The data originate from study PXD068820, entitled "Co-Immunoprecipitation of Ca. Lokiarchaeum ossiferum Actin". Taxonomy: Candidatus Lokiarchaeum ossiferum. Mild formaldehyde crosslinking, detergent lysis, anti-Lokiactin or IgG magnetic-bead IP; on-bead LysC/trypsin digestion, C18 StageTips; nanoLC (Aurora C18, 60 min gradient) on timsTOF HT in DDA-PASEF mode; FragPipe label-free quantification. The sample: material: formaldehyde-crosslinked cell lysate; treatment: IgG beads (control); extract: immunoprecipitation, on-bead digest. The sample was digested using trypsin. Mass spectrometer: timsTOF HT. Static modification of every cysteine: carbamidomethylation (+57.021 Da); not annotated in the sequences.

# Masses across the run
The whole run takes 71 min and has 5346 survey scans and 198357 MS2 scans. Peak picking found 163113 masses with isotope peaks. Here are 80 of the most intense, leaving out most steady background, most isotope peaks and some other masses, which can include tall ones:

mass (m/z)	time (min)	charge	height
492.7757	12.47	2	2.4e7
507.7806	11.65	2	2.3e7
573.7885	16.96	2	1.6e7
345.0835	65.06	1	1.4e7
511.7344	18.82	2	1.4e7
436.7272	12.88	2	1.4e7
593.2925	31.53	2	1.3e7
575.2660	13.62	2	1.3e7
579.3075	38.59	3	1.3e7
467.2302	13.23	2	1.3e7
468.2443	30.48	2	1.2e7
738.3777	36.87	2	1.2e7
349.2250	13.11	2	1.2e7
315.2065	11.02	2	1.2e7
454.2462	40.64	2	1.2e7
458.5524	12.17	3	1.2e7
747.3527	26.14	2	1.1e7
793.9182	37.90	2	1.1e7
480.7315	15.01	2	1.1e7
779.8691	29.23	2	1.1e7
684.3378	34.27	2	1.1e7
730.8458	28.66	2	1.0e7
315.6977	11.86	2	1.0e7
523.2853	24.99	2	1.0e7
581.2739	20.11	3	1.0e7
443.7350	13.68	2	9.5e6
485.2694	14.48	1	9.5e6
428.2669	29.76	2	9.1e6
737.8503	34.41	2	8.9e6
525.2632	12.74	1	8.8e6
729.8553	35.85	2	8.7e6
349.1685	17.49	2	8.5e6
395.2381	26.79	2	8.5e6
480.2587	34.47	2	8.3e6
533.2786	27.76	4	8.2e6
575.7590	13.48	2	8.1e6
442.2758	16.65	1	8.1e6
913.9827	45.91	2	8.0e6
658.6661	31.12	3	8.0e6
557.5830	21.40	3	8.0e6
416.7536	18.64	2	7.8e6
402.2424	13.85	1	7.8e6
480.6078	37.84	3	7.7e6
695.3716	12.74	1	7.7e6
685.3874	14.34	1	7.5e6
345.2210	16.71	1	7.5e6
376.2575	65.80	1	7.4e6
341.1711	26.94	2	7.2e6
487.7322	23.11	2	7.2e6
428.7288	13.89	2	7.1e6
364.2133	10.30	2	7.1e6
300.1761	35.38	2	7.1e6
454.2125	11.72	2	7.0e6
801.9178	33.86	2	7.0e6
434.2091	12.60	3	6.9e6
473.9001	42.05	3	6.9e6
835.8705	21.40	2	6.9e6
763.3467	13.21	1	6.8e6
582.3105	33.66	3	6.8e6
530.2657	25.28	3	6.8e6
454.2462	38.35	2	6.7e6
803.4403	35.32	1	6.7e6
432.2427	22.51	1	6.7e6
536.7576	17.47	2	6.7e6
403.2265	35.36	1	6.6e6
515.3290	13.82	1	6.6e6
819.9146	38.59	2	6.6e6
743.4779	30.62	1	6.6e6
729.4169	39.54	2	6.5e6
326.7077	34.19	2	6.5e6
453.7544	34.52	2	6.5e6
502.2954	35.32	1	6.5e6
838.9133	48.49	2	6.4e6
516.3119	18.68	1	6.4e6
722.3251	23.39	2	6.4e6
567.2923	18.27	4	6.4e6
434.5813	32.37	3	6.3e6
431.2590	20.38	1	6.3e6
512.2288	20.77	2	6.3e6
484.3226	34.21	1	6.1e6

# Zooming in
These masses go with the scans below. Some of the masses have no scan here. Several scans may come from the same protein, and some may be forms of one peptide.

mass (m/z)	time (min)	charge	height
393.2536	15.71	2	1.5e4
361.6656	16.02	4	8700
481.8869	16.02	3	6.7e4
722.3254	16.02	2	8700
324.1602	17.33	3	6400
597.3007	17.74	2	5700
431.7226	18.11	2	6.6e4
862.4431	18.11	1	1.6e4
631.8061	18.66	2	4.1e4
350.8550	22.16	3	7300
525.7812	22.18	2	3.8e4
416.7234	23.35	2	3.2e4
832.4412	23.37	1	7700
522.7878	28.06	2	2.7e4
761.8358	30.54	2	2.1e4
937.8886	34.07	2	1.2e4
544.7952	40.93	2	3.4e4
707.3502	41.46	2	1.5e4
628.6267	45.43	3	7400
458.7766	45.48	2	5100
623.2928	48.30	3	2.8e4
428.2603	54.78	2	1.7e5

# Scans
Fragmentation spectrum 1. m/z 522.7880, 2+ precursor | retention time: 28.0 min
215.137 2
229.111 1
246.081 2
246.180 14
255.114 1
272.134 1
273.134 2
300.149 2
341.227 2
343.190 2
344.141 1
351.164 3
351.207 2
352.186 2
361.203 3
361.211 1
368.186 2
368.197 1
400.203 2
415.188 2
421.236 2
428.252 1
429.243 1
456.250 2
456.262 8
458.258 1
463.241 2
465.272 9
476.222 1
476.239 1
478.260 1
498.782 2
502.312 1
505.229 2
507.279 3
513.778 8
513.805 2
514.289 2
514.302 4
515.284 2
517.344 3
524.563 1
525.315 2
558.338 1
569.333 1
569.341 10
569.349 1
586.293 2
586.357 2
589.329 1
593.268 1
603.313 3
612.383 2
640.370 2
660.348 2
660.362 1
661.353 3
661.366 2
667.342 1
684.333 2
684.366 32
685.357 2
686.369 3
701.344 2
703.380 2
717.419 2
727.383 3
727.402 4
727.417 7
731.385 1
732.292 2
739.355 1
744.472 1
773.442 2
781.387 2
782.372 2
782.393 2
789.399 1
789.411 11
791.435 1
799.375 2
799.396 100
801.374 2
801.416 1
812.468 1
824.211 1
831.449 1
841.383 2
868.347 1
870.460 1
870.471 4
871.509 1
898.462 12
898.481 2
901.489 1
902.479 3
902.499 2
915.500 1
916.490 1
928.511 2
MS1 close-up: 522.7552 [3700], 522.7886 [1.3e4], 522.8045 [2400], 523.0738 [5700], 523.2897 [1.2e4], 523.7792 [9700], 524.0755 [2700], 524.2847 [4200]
Ions assigned:
246.18: y2 +VK
361.21: y3 +D
476.24: y4 +D
589.33: y5 +L
660.36: y6 +A
773.44: y7 +I
465.27: y8^2+ +R
272.13: b2 +DR
456.26: b4 +IA
569.34: b5 +L
684.37: b6 +D
799.40: b7 +D
400.20: b7^2+
898.46: b8 +V
368.20: b3-NH3
667.34: b6-NH3
781.39: b7-H2O
782.37: b7-NH3
870.47: a8
513.78: precursor-H2O^2+
Candidate: DRIALDDVK 0.99

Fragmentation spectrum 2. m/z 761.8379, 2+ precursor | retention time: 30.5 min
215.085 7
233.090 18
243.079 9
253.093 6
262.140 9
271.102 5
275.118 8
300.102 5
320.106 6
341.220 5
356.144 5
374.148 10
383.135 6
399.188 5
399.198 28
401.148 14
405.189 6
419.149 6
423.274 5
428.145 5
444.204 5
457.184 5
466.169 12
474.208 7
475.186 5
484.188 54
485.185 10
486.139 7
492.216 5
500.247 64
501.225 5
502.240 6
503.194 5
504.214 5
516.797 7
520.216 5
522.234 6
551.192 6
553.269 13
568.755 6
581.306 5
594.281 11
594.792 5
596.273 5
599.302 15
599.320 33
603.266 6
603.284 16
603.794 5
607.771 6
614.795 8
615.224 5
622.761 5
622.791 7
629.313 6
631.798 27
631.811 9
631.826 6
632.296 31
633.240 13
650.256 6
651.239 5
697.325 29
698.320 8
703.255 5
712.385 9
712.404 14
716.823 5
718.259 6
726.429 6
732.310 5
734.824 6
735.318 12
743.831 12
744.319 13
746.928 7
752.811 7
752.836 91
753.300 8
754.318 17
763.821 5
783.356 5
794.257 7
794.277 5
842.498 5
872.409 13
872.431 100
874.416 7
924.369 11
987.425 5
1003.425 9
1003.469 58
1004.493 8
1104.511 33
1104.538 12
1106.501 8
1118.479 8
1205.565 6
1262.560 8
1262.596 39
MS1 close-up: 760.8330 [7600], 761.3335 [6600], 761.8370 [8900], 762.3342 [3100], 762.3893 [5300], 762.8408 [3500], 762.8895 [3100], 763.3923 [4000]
Ions assigned:
262.14: y2 +DK
399.20: y3 +H
500.25: y4 +T
599.32: y5 +V
712.40: y6 +I
872.43: y7 +C
1003.47: y8 +M
502.24: y8^2+
1104.51: y9 +T
1205.57: y10 +T
603.28: y10^2+
1262.60: y11 +G
631.80: y11^2+
697.33: y12^2+ +M
520.22: b5
651.24: b6 +M
924.37: b8 +CI
581.31: y5-H2O
594.28: y10-H2O^2+
622.79: y11-H2O^2+
243.08: b2-H2O
300.10: b3-H2O
401.15: b4-H2O
633.24: b6-H2O
492.22: a5
752.84: precursor-H2O^2+
253.09: HD internal
632.30: y11^2+ isotope
Candidate: EMGTTMCIVTHDK 0.99

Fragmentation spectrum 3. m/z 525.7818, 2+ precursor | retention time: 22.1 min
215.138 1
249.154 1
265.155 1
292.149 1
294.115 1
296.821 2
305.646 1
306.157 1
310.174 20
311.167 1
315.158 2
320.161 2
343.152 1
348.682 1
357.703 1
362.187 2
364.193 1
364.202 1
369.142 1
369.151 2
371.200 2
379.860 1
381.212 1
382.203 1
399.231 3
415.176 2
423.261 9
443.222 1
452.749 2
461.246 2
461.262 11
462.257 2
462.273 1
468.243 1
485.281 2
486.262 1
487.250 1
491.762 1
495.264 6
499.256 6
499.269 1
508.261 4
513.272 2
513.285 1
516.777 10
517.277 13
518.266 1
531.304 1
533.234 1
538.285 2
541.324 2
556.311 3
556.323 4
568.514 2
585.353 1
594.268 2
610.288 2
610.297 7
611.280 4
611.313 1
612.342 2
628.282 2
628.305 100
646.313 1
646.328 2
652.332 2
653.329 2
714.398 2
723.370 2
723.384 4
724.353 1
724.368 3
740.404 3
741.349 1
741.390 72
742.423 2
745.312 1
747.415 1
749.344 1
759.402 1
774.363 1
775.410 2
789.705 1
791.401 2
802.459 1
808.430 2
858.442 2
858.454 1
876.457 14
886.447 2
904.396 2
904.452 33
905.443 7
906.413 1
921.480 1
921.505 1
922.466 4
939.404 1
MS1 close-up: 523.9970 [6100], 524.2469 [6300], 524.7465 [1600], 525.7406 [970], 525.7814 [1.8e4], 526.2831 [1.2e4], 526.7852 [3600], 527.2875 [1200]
Ions assigned:
310.17: y2 +YK
423.26: y3 +I
538.29: y4 +D
652.33: y5 +N
808.43: y6 +R
921.51: y7 +L
461.26: y7^2+
399.23: b3 +ELR
513.27: b4 +N
628.31: b5 +D
741.39: b6 +I
371.20: b6^2+
904.45: b7 +Y
791.40: y6-NH3
452.75: y7-NH3^2+
382.20: b3-NH3
495.26: b4-H2O
610.30: b5-H2O
611.28: b5-NH3
305.65: b5-H2O^2+
723.38: b6-H2O
724.37: b6-NH3
362.19: b6-H2O^2+
886.45: b7-H2O
215.14: a2
485.28: a4
876.46: a7
516.78: precursor-H2O^2+
517.28: precursor-NH3^2+
Candidate: ELRNDIYK 0.99

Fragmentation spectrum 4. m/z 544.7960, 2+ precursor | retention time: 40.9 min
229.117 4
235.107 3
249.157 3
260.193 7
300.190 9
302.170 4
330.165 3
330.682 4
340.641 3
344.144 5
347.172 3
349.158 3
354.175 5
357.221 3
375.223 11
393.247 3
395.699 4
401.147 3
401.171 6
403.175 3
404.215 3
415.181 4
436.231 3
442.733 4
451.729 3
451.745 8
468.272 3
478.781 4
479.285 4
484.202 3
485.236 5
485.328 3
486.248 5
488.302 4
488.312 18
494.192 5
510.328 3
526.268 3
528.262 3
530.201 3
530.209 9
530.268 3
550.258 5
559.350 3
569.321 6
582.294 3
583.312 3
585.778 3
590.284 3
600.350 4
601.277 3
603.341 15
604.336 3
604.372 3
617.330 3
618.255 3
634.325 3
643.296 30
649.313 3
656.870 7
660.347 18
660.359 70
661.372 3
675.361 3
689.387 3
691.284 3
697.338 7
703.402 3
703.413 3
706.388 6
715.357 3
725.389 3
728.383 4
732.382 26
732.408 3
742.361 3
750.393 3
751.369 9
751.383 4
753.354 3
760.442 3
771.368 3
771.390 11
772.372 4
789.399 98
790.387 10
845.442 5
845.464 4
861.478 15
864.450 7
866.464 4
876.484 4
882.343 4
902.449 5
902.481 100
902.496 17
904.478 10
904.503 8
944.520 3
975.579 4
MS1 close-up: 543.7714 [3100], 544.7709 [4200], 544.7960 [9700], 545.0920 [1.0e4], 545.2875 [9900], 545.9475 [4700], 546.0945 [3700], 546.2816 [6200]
Ions assigned:
260.19: y2 +LK
375.22: y3 +D
488.31: y4 +L
603.34: y5 +D
302.17: y5^2+
660.36: y6 +G
330.68: y6^2+
789.40: y7 +E
902.48: y8 +L
451.75: y8^2+
300.19: b3 +SVL
486.25: b5 +EG
601.28: b6 +D
771.39: y7-H2O
772.37: y7-NH3
442.73: y8-H2O^2+
229.12: DL internal
344.14: DLD internal
415.18: LEGD internal
Candidate: SVLEGDLDLK 0.99

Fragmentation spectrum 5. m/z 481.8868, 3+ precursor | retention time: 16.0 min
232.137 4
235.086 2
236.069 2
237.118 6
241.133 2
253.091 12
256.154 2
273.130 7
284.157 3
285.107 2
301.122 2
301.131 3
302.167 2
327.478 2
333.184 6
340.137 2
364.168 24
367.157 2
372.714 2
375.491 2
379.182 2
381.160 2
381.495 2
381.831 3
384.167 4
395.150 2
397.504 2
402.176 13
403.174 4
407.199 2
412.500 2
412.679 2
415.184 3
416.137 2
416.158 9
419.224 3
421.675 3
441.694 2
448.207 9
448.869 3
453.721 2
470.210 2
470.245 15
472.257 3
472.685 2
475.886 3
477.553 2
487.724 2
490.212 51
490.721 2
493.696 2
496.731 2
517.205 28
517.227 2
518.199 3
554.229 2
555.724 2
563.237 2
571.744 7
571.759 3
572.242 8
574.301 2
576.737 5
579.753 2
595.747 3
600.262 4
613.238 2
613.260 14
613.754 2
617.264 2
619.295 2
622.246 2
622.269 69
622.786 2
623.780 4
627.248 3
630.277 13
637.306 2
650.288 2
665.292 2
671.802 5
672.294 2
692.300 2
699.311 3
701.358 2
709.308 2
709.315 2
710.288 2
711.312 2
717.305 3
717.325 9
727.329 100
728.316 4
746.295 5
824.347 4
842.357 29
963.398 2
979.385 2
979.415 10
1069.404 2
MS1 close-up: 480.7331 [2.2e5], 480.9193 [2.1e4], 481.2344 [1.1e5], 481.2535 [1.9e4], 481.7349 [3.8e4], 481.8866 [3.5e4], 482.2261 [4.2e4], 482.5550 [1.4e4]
Ions assigned:
232.14: y2 +GR
333.18: y3 +T
470.25: y4 +H
630.28: y5 +C
727.33: y6 +P
364.17: y6^2+
842.36: y7 +D
421.68: y7^2+
979.42: y8 +H
490.21: y8^2+
571.74: y9^2+ +Y
381.50: y9^3+
622.27: y10^2+ +T
671.80: y11^2+ +V
448.21: y11^3+
302.17: b3 +TVT
717.33: b6 +YHD
613.26: y5-NH3
709.32: y6-H2O
824.35: y7-H2O
412.68: y7-H2O^2+
563.24: y9-NH3^2+
613.75: y10-NH3^2+
284.16: b3-H2O
699.31: b6-H2O
475.89: precursor-H2O^3+
253.09: HD internal
301.13: YH internal
384.17: TYH-H2O internal
395.15: PCH internal
402.18: TYH internal
416.16: YHD internal
517.21: TYHD internal
572.24: y9^2+ isotope
Candidate: TVTYHDPCHTGR 0.99

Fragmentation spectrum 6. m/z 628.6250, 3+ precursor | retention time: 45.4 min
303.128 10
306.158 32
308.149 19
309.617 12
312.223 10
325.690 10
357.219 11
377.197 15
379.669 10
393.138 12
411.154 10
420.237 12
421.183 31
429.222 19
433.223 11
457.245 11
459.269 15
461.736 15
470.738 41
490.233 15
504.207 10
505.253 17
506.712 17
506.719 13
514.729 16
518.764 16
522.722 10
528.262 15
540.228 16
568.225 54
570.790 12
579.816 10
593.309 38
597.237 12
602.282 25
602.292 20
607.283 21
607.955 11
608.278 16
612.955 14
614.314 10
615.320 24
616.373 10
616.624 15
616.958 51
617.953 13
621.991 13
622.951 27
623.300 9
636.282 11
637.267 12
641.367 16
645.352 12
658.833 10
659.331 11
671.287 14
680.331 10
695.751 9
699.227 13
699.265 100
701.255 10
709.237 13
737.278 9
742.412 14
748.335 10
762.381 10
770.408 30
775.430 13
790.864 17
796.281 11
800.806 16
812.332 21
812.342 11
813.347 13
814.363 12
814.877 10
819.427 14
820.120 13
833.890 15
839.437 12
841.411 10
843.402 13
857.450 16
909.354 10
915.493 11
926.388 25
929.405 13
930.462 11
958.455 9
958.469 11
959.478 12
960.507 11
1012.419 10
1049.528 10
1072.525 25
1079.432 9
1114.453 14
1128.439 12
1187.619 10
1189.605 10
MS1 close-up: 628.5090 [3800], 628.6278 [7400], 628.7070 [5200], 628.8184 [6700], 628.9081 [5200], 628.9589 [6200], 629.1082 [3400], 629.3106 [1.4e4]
Ions assigned:
306.16: y2 +MR
421.18: y3 +D
568.23: y4 +M(ox)
699.27: y5 +M
812.34: y6 +L
926.39: y7 +N
1114.45: y9 +ST
641.37: b5
770.41: b6 +E
857.45: b7 +S
429.22: b7^2+
958.47: b8 +T
1072.53: b9 +N
593.31: b10^2+ +L
658.83: b11^2+ +M
909.35: y7-NH3
790.86: y13-H2O^2+
377.20: b6-NH3^2+
839.44: b7-H2O
470.74: b8-H2O^2+
528.26: b9-NH3^2+
742.41: a6
622.95: precursor-NH3^3+
303.13: STN internal
659.33: b11^2+ isotope
959.48: b8 isotope
Candidate: ERLIEESTNLMM(ox)DMR 0.95

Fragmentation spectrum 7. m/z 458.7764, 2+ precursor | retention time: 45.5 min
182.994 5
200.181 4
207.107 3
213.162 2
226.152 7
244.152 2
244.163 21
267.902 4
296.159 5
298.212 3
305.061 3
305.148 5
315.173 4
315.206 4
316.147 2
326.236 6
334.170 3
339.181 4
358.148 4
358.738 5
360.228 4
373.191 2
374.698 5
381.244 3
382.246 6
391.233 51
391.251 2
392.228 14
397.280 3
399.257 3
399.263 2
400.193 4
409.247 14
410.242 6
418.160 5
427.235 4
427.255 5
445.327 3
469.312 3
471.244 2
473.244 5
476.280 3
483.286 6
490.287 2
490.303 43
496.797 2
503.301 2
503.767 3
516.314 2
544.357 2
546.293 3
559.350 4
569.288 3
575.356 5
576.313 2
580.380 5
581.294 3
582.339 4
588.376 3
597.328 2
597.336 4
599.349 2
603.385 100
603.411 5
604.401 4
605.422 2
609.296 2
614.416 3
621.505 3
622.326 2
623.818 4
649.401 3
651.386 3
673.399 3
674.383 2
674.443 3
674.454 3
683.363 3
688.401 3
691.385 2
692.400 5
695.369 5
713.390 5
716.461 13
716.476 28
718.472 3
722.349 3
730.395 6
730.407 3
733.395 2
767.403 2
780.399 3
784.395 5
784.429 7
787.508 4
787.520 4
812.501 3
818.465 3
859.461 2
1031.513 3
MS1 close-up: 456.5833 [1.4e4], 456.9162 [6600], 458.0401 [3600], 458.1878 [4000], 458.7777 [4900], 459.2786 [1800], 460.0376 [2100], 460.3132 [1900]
Ions assigned:
244.16: y2 +PK
391.23: y3 +F
490.30: y4 +V
603.39: y5 +L
716.48: y6 +I
358.74: y6^2+
787.51: y7 +A
427.26: b4
673.40: b6 +VF
296.16: b3-H2O
409.25: b4-H2O
399.26: a4
213.16: LV internal
298.21: AIL internal
360.23: LVF internal
397.28: AILV internal
Candidate: EAILVFPK 0.99

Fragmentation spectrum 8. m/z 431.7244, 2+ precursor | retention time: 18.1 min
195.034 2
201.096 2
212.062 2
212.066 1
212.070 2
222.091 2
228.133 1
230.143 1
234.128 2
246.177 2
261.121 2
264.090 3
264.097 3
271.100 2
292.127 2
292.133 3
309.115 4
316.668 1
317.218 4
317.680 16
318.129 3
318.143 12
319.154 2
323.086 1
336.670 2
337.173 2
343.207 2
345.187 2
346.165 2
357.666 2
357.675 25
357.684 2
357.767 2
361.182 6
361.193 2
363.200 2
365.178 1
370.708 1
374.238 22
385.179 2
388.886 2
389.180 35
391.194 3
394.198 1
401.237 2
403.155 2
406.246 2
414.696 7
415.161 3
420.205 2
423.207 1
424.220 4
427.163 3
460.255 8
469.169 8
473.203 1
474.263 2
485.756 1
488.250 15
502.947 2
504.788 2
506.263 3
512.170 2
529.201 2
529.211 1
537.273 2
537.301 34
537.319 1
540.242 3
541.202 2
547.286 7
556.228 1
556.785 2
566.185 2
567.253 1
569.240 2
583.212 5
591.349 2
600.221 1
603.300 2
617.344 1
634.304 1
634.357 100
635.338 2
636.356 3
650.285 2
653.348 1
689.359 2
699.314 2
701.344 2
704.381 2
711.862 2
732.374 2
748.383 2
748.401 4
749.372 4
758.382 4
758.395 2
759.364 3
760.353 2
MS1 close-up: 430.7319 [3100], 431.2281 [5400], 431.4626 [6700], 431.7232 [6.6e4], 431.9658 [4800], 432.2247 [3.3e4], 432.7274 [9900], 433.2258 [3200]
Ions assigned:
246.18: y2 +VK
317.22: y3 +A
374.24: y4 +G
537.30: y5 +Y
634.36: y6 +P
317.68: y6^2+
748.40: y7 +N
212.07: b2-NH3
309.12: b3-NH3
529.20: b5-NH3
699.31: b7-NH3
201.10: a2
423.21: precursor-NH3^2+
228.13: GAV internal
261.12: PY internal
292.13: YGA internal
318.14: PYG internal
389.18: PYGA internal
391.19: YGAV internal
488.25: PYGAV internal
Candidate: NNPYGAVK 0.99

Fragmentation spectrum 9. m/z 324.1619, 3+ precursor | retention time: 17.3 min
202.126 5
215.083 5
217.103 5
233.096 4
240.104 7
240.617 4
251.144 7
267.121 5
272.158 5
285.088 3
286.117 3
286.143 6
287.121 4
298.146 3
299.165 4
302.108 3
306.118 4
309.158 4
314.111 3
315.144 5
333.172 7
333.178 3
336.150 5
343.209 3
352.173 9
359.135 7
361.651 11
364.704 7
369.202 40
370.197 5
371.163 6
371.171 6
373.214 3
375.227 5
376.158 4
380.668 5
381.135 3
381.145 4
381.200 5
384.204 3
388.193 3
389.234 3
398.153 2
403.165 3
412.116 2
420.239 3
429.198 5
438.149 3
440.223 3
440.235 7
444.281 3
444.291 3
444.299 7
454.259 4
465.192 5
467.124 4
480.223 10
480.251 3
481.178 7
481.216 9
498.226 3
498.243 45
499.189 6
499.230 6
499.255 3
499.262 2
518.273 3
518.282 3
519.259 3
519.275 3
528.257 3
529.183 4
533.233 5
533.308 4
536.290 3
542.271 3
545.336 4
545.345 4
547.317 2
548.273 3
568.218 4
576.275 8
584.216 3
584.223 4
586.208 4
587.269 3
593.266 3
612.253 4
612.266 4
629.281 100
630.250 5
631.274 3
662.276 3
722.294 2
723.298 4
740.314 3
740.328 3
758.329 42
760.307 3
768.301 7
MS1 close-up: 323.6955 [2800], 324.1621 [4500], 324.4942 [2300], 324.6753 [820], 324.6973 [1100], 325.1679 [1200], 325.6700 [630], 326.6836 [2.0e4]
Ions assigned:
369.20: y3 +HGR
498.24: y4 +E
629.28: y5 +M
315.14: y5^2+
758.33: y6 +E
429.20: y7^2+ +V
352.17: y3-NH3
480.22: y4-H2O
481.22: y4-NH3
240.62: y4-H2O^2+
612.25: y5-NH3
740.31: y6-H2O
Candidate: LVEMEHGR 0.98

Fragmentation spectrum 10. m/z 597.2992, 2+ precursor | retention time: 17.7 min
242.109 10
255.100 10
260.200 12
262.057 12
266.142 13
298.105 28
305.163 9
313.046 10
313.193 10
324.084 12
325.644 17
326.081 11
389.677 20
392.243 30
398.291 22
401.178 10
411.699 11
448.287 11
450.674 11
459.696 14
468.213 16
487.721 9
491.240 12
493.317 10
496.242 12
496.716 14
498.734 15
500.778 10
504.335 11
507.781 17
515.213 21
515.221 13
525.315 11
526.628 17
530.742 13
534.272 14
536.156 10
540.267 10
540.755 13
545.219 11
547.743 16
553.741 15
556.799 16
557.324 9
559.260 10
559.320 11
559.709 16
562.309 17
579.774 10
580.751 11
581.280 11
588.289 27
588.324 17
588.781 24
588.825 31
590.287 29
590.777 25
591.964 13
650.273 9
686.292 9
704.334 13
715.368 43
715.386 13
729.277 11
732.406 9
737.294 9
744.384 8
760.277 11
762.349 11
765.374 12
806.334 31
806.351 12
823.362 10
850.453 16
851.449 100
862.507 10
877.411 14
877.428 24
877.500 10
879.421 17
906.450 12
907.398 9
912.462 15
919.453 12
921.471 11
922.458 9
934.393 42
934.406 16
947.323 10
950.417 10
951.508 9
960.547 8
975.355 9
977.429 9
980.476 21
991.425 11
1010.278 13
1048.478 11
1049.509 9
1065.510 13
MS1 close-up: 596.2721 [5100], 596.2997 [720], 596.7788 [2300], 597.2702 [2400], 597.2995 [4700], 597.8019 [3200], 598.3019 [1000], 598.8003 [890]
Ions assigned:
260.20: y2 +LK
922.46: y7
401.18: b3 +DRE
515.22: b4 +N
806.35: b6 +YQ
934.41: b7 +Q
588.29: precursor-H2O^2+
588.78: precursor-NH3^2+
Candidate: DRENYQQLK 0.90

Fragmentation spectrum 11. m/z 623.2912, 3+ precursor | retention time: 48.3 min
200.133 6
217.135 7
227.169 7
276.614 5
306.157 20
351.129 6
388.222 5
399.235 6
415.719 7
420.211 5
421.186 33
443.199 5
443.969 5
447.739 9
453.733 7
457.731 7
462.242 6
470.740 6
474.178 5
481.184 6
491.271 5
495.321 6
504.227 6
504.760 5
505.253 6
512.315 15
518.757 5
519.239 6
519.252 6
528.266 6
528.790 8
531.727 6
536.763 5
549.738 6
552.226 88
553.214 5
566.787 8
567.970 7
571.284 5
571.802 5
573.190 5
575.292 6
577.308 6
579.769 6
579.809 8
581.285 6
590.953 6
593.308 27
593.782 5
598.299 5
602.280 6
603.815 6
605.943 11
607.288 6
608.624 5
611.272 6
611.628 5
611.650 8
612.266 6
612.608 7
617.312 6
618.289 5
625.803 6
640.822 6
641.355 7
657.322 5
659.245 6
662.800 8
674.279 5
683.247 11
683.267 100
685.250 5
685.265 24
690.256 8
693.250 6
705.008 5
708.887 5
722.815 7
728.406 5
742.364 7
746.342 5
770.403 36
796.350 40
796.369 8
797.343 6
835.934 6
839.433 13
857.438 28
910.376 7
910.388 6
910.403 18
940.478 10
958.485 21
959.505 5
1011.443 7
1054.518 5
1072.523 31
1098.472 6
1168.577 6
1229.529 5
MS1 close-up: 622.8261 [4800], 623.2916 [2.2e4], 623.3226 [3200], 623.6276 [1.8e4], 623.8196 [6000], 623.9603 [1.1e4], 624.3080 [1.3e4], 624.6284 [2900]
Compared with scan 6, this peptide measures about 16.00 Da lighter. Shared peaks include that scan's b5, b6, b7, b8, b9, b10^2+, y2 and y3. Moved by the same mass: scan 6's y4 to 552.23, y5 to 683.27, y6 to 796.35, y7 to 910.39, y9 to 1098.47.
Ions assigned:
306.16: y2 +MR
421.19: y3 +D
552.23: y4 +M
276.61: y4^2+
683.27: y5 +M
796.35: y6 +L
910.39: y7 +N
1011.44: y8 +T
1098.47: y9 +S
549.74: y9^2+
399.24: b3 +ERL
512.32: b4 +I
641.36: b5 +E
770.40: b6 +E
857.44: b7 +S
958.49: b8 +T
1072.52: b9 +N
536.76: b9^2+
593.31: b10^2+ +L
839.43: b7-H2O
420.21: b7-H2O^2+
940.48: b8-H2O
470.74: b8-H2O^2+
1054.52: b9-H2O
1168.58: b10-NH3
Candidate: ERLIEESTNLMMDMR 0.99

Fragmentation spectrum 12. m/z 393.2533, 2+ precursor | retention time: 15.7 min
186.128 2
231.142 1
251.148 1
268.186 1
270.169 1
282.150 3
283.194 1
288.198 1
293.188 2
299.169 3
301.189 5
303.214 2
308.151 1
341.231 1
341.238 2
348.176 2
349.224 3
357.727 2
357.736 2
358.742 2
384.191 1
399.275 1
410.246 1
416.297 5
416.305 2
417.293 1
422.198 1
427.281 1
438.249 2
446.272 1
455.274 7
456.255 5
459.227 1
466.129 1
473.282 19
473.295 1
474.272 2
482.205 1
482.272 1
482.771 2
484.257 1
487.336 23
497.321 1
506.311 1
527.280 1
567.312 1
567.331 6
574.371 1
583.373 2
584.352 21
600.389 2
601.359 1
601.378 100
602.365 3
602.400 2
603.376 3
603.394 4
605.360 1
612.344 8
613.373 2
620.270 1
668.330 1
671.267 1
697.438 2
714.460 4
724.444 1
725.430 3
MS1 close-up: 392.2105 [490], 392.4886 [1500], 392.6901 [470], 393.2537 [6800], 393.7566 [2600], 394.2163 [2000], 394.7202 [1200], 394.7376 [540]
Ions assigned:
303.21: y2 +RK
416.30: y3 +L
487.34: y4 +A
601.38: y5 +N
301.19: y5^2+
714.46: y6 +I
357.74: y6^2+
299.17: b3 +AIN
399.28: y3-NH3
584.35: y5-NH3
697.44: y6-NH3
349.22: y6-NH3^2+
282.15: b3-NH3
341.23: ALR internal
455.27: NALR internal
Candidate: AINALRK 0.95

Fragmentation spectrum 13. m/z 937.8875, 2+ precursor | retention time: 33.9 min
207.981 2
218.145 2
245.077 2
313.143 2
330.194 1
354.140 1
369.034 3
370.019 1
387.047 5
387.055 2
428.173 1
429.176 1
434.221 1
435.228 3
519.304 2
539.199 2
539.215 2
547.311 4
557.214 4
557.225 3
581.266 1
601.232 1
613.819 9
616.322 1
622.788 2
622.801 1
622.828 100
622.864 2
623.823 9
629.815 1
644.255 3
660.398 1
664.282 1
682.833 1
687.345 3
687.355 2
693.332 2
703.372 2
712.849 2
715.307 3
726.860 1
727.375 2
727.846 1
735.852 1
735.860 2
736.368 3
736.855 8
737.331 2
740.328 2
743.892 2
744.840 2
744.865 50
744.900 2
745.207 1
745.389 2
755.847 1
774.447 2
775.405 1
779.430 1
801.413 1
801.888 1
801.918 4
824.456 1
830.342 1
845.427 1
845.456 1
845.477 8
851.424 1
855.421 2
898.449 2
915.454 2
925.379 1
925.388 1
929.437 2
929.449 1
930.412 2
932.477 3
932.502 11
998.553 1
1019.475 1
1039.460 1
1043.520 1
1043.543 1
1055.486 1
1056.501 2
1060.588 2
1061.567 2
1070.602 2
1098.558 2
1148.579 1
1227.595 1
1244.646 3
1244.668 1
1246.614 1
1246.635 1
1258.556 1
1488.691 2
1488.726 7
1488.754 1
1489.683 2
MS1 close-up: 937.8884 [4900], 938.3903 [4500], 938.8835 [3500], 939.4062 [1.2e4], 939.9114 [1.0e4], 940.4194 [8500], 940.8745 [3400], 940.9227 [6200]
Ions assigned: no ion series assigned
Candidate: no confident match

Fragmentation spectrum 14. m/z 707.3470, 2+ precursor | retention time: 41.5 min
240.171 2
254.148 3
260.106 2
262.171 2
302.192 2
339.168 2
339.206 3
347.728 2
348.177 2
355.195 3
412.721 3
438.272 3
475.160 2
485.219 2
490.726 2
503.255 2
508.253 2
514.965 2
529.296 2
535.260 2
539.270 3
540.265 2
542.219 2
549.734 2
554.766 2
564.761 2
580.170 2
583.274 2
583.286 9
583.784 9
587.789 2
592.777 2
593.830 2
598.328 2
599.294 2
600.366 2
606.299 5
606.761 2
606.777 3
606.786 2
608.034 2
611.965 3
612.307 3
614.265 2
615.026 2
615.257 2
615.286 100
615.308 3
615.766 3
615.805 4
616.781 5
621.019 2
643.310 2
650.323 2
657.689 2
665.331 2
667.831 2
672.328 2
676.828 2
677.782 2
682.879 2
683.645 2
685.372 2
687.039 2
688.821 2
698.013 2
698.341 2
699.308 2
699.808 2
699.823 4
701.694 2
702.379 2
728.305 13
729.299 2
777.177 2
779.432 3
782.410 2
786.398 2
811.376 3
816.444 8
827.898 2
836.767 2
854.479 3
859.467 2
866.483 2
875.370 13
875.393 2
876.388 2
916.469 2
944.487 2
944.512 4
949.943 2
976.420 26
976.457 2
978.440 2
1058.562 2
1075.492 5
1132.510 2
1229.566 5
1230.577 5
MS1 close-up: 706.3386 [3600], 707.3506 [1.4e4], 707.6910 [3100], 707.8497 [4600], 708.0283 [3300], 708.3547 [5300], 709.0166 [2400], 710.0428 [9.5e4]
Ions assigned:
485.22: y3 +M(ox)YR
614.27: y4 +E
728.31: y5 +N
875.37: y6 +F
976.42: y7 +T
1075.49: y8 +V
1132.51: y9 +G
1229.57: y10 +P
615.29: y10^2+
339.21: b4
438.27: b5 +V
811.38: y6-CH4SO
583.29: y10-CH4SO^2+
606.78: y10-NH3^2+
698.34: precursor-H2O^2+
254.15: PGV internal
583.78: y10-CH4SO^2+ isotope
1230.58: y10 isotope
Candidate: ALPGVTFNEM(ox)YR 0.99

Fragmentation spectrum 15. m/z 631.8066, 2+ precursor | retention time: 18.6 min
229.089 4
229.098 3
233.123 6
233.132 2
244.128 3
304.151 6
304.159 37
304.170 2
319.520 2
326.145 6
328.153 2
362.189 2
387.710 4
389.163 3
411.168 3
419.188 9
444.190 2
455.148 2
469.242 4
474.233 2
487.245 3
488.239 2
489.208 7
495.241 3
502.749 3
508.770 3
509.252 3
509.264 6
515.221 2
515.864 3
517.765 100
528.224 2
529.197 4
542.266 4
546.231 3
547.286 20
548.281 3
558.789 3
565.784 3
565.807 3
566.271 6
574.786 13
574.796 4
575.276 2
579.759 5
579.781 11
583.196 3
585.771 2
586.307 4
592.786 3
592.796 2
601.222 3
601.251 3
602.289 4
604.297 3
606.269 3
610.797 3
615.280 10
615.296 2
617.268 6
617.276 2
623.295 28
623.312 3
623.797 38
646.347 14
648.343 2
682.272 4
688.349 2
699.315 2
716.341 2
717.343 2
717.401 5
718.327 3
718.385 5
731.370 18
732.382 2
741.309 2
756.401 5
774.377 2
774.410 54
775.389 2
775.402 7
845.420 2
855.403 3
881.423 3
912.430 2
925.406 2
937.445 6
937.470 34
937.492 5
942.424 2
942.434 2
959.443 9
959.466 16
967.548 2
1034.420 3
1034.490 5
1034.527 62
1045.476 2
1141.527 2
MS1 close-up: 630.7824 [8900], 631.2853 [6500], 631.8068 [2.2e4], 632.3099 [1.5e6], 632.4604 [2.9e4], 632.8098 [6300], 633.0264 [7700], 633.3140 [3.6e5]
Compared with scan 8, this peptide measures about 400.16 Da heavier. Shifted by that mass, divided by the ion's charge: that scan's y2 to 646.35 (y5 here), y4 to 774.41 (y7 here), y5 to 937.47 (y8 here), y6 to 1034.53 (y9 here), y6^2+ to 517.77 (y9^2+ here).
Ions assigned:
304.16: y2 +ER
419.19: y3 +D
547.29: y4 +K
646.35: y5 +V
717.40: y6 +A
774.41: y7 +G
387.71: y7^2+
937.47: y8 +Y
469.24: y8^2+
1034.53: y9 +P
517.77: y9^2+
574.79: y10^2+ +N
229.09: b2 +NN
326.15: b3 +P
489.21: b4 +Y
546.23: b5 +G
617.27: b6 +A
716.34: b7 +V
959.47: b9 +KD
756.40: y7-H2O
508.77: y9-H2O^2+
509.25: y9-NH3^2+
565.78: y10-H2O^2+
566.27: y10-NH3^2+
528.22: b5-H2O
529.20: b5-NH3
699.32: b7-NH3
942.43: b9-NH3
623.30: precursor-NH3^2+
244.13: KD internal
623.80: precursor-NH3^2+ isotope
Candidate: NNPYGAVKDER 0.99

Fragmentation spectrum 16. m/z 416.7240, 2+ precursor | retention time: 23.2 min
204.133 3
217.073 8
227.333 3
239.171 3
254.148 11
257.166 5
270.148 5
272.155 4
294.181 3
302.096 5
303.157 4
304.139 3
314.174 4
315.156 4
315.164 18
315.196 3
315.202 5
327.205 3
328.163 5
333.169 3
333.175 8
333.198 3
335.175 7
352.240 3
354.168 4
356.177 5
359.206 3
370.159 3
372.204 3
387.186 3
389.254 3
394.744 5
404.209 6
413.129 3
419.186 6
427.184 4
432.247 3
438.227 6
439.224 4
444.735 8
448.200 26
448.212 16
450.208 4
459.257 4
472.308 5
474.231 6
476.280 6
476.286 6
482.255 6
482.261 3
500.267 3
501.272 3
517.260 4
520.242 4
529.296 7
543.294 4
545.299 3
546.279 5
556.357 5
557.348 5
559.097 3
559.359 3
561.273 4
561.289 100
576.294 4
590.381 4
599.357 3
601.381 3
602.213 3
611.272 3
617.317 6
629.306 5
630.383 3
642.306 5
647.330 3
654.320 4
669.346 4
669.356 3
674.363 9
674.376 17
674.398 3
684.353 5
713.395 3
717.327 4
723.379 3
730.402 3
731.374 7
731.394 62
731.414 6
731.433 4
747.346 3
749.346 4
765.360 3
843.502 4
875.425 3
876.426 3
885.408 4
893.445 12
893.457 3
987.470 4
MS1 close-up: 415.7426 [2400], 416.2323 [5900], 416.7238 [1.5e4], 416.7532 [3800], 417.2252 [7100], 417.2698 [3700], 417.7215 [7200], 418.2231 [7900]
Ions assigned:
204.13: y2 +GK
333.18: y3 +E
448.20: y4 +D
561.29: y5 +I
674.38: y6 +L
731.39: y7 +G
272.16: b3 +TGL
500.27: b5 +ID
629.31: b6 +E
315.16: y3-H2O
713.40: y7-H2O
254.15: b3-H2O
482.26: b5-H2O
302.10: DEG internal
Candidate: TGLIDEGK 0.99

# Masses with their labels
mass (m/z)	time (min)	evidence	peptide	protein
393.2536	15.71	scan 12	AINALRK	ABC transporter ATP-binding protein (A0ABY6HX17)
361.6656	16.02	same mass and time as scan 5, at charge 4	TVTYHDPCHTGR	Dihydromethanophenazine:CoB--CoM heterodisulfide reductase subunit D (A0ABY6HYH4)
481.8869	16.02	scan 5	TVTYHDPCHTGR	Dihydromethanophenazine:CoB--CoM heterodisulfide reductase subunit D (A0ABY6HYH4)
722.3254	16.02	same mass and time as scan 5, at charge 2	TVTYHDPCHTGR	Dihydromethanophenazine:CoB--CoM heterodisulfide reductase subunit D (A0ABY6HYH4)
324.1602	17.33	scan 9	LVEMEHGR	ABC transporter ATP-binding protein (A0ABY6HX17)
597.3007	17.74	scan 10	DRENYQQLK	Elongation factor Tu (A0ABY6HU81)
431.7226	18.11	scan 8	NNPYGAVK	Dihydromethanophenazine:CoB--CoM heterodisulfide reductase subunit D (A0ABY6HYH4)
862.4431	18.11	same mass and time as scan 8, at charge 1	NNPYGAVK	Dihydromethanophenazine:CoB--CoM heterodisulfide reductase subunit D (A0ABY6HYH4)
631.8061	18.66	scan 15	NNPYGAVKDER	Dihydromethanophenazine:CoB--CoM heterodisulfide reductase subunit D (A0ABY6HYH4)
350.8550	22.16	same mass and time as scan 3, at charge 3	ELRNDIYK	Dihydromethanophenazine:CoB--CoM heterodisulfide reductase subunit D (A0ABY6HYH4)
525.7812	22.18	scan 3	ELRNDIYK	Dihydromethanophenazine:CoB--CoM heterodisulfide reductase subunit D (A0ABY6HYH4)
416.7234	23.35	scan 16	TGLIDEGK	Dihydromethanophenazine:CoB--CoM heterodisulfide reductase subunit D (A0ABY6HYH4)
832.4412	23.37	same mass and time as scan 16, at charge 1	TGLIDEGK	Dihydromethanophenazine:CoB--CoM heterodisulfide reductase subunit D (A0ABY6HYH4)
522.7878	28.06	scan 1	DRIALDDVK	adk
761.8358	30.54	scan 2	EMGTTMCIVTHDK	ABC transporter ATP-binding protein (A0ABY6HX17)
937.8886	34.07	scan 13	unlabelled	-
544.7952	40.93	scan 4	SVLEGDLDLK	Dihydromethanophenazine:CoB--CoM heterodisulfide reductase subunit D (A0ABY6HYH4)
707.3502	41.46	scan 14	ALPGVTFNEM(ox)YR	Dihydromethanophenazine:CoB--CoM heterodisulfide reductase subunit D (A0ABY6HYH4)
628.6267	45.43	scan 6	ERLIEESTNLMM(ox)DMR	Dihydromethanophenazine:CoB--CoM heterodisulfide reductase subunit D (A0ABY6HYH4)
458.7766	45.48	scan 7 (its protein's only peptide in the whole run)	EAILVFPK	Uncharacterized protein (A0ABY6HW53) (rests on one peptide)
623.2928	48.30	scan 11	ERLIEESTNLMMDMR	Dihydromethanophenazine:CoB--CoM heterodisulfide reductase subunit D (A0ABY6HYH4)
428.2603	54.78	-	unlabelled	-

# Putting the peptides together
- Scans 2, 9 and 12: 3 peptides of ABC transporter ATP-binding protein (NEF87_004356, A0ABY6HX17). These scans cover residues 126-132, 194-206 and 215-222 of its 226 residues.
- Scans 3, 4, 5, 6, 8, 11, 14, 15 and 16: 8 peptides of Dihydromethanophenazine:CoB--CoM heterodisulfide reductase subunit D (NEF87_004857, A0ABY6HYH4). These scans cover residues 6-13, 75-84, 146-156, 222-229, 300-311, 319-333 and 352-363 of its 469 residues.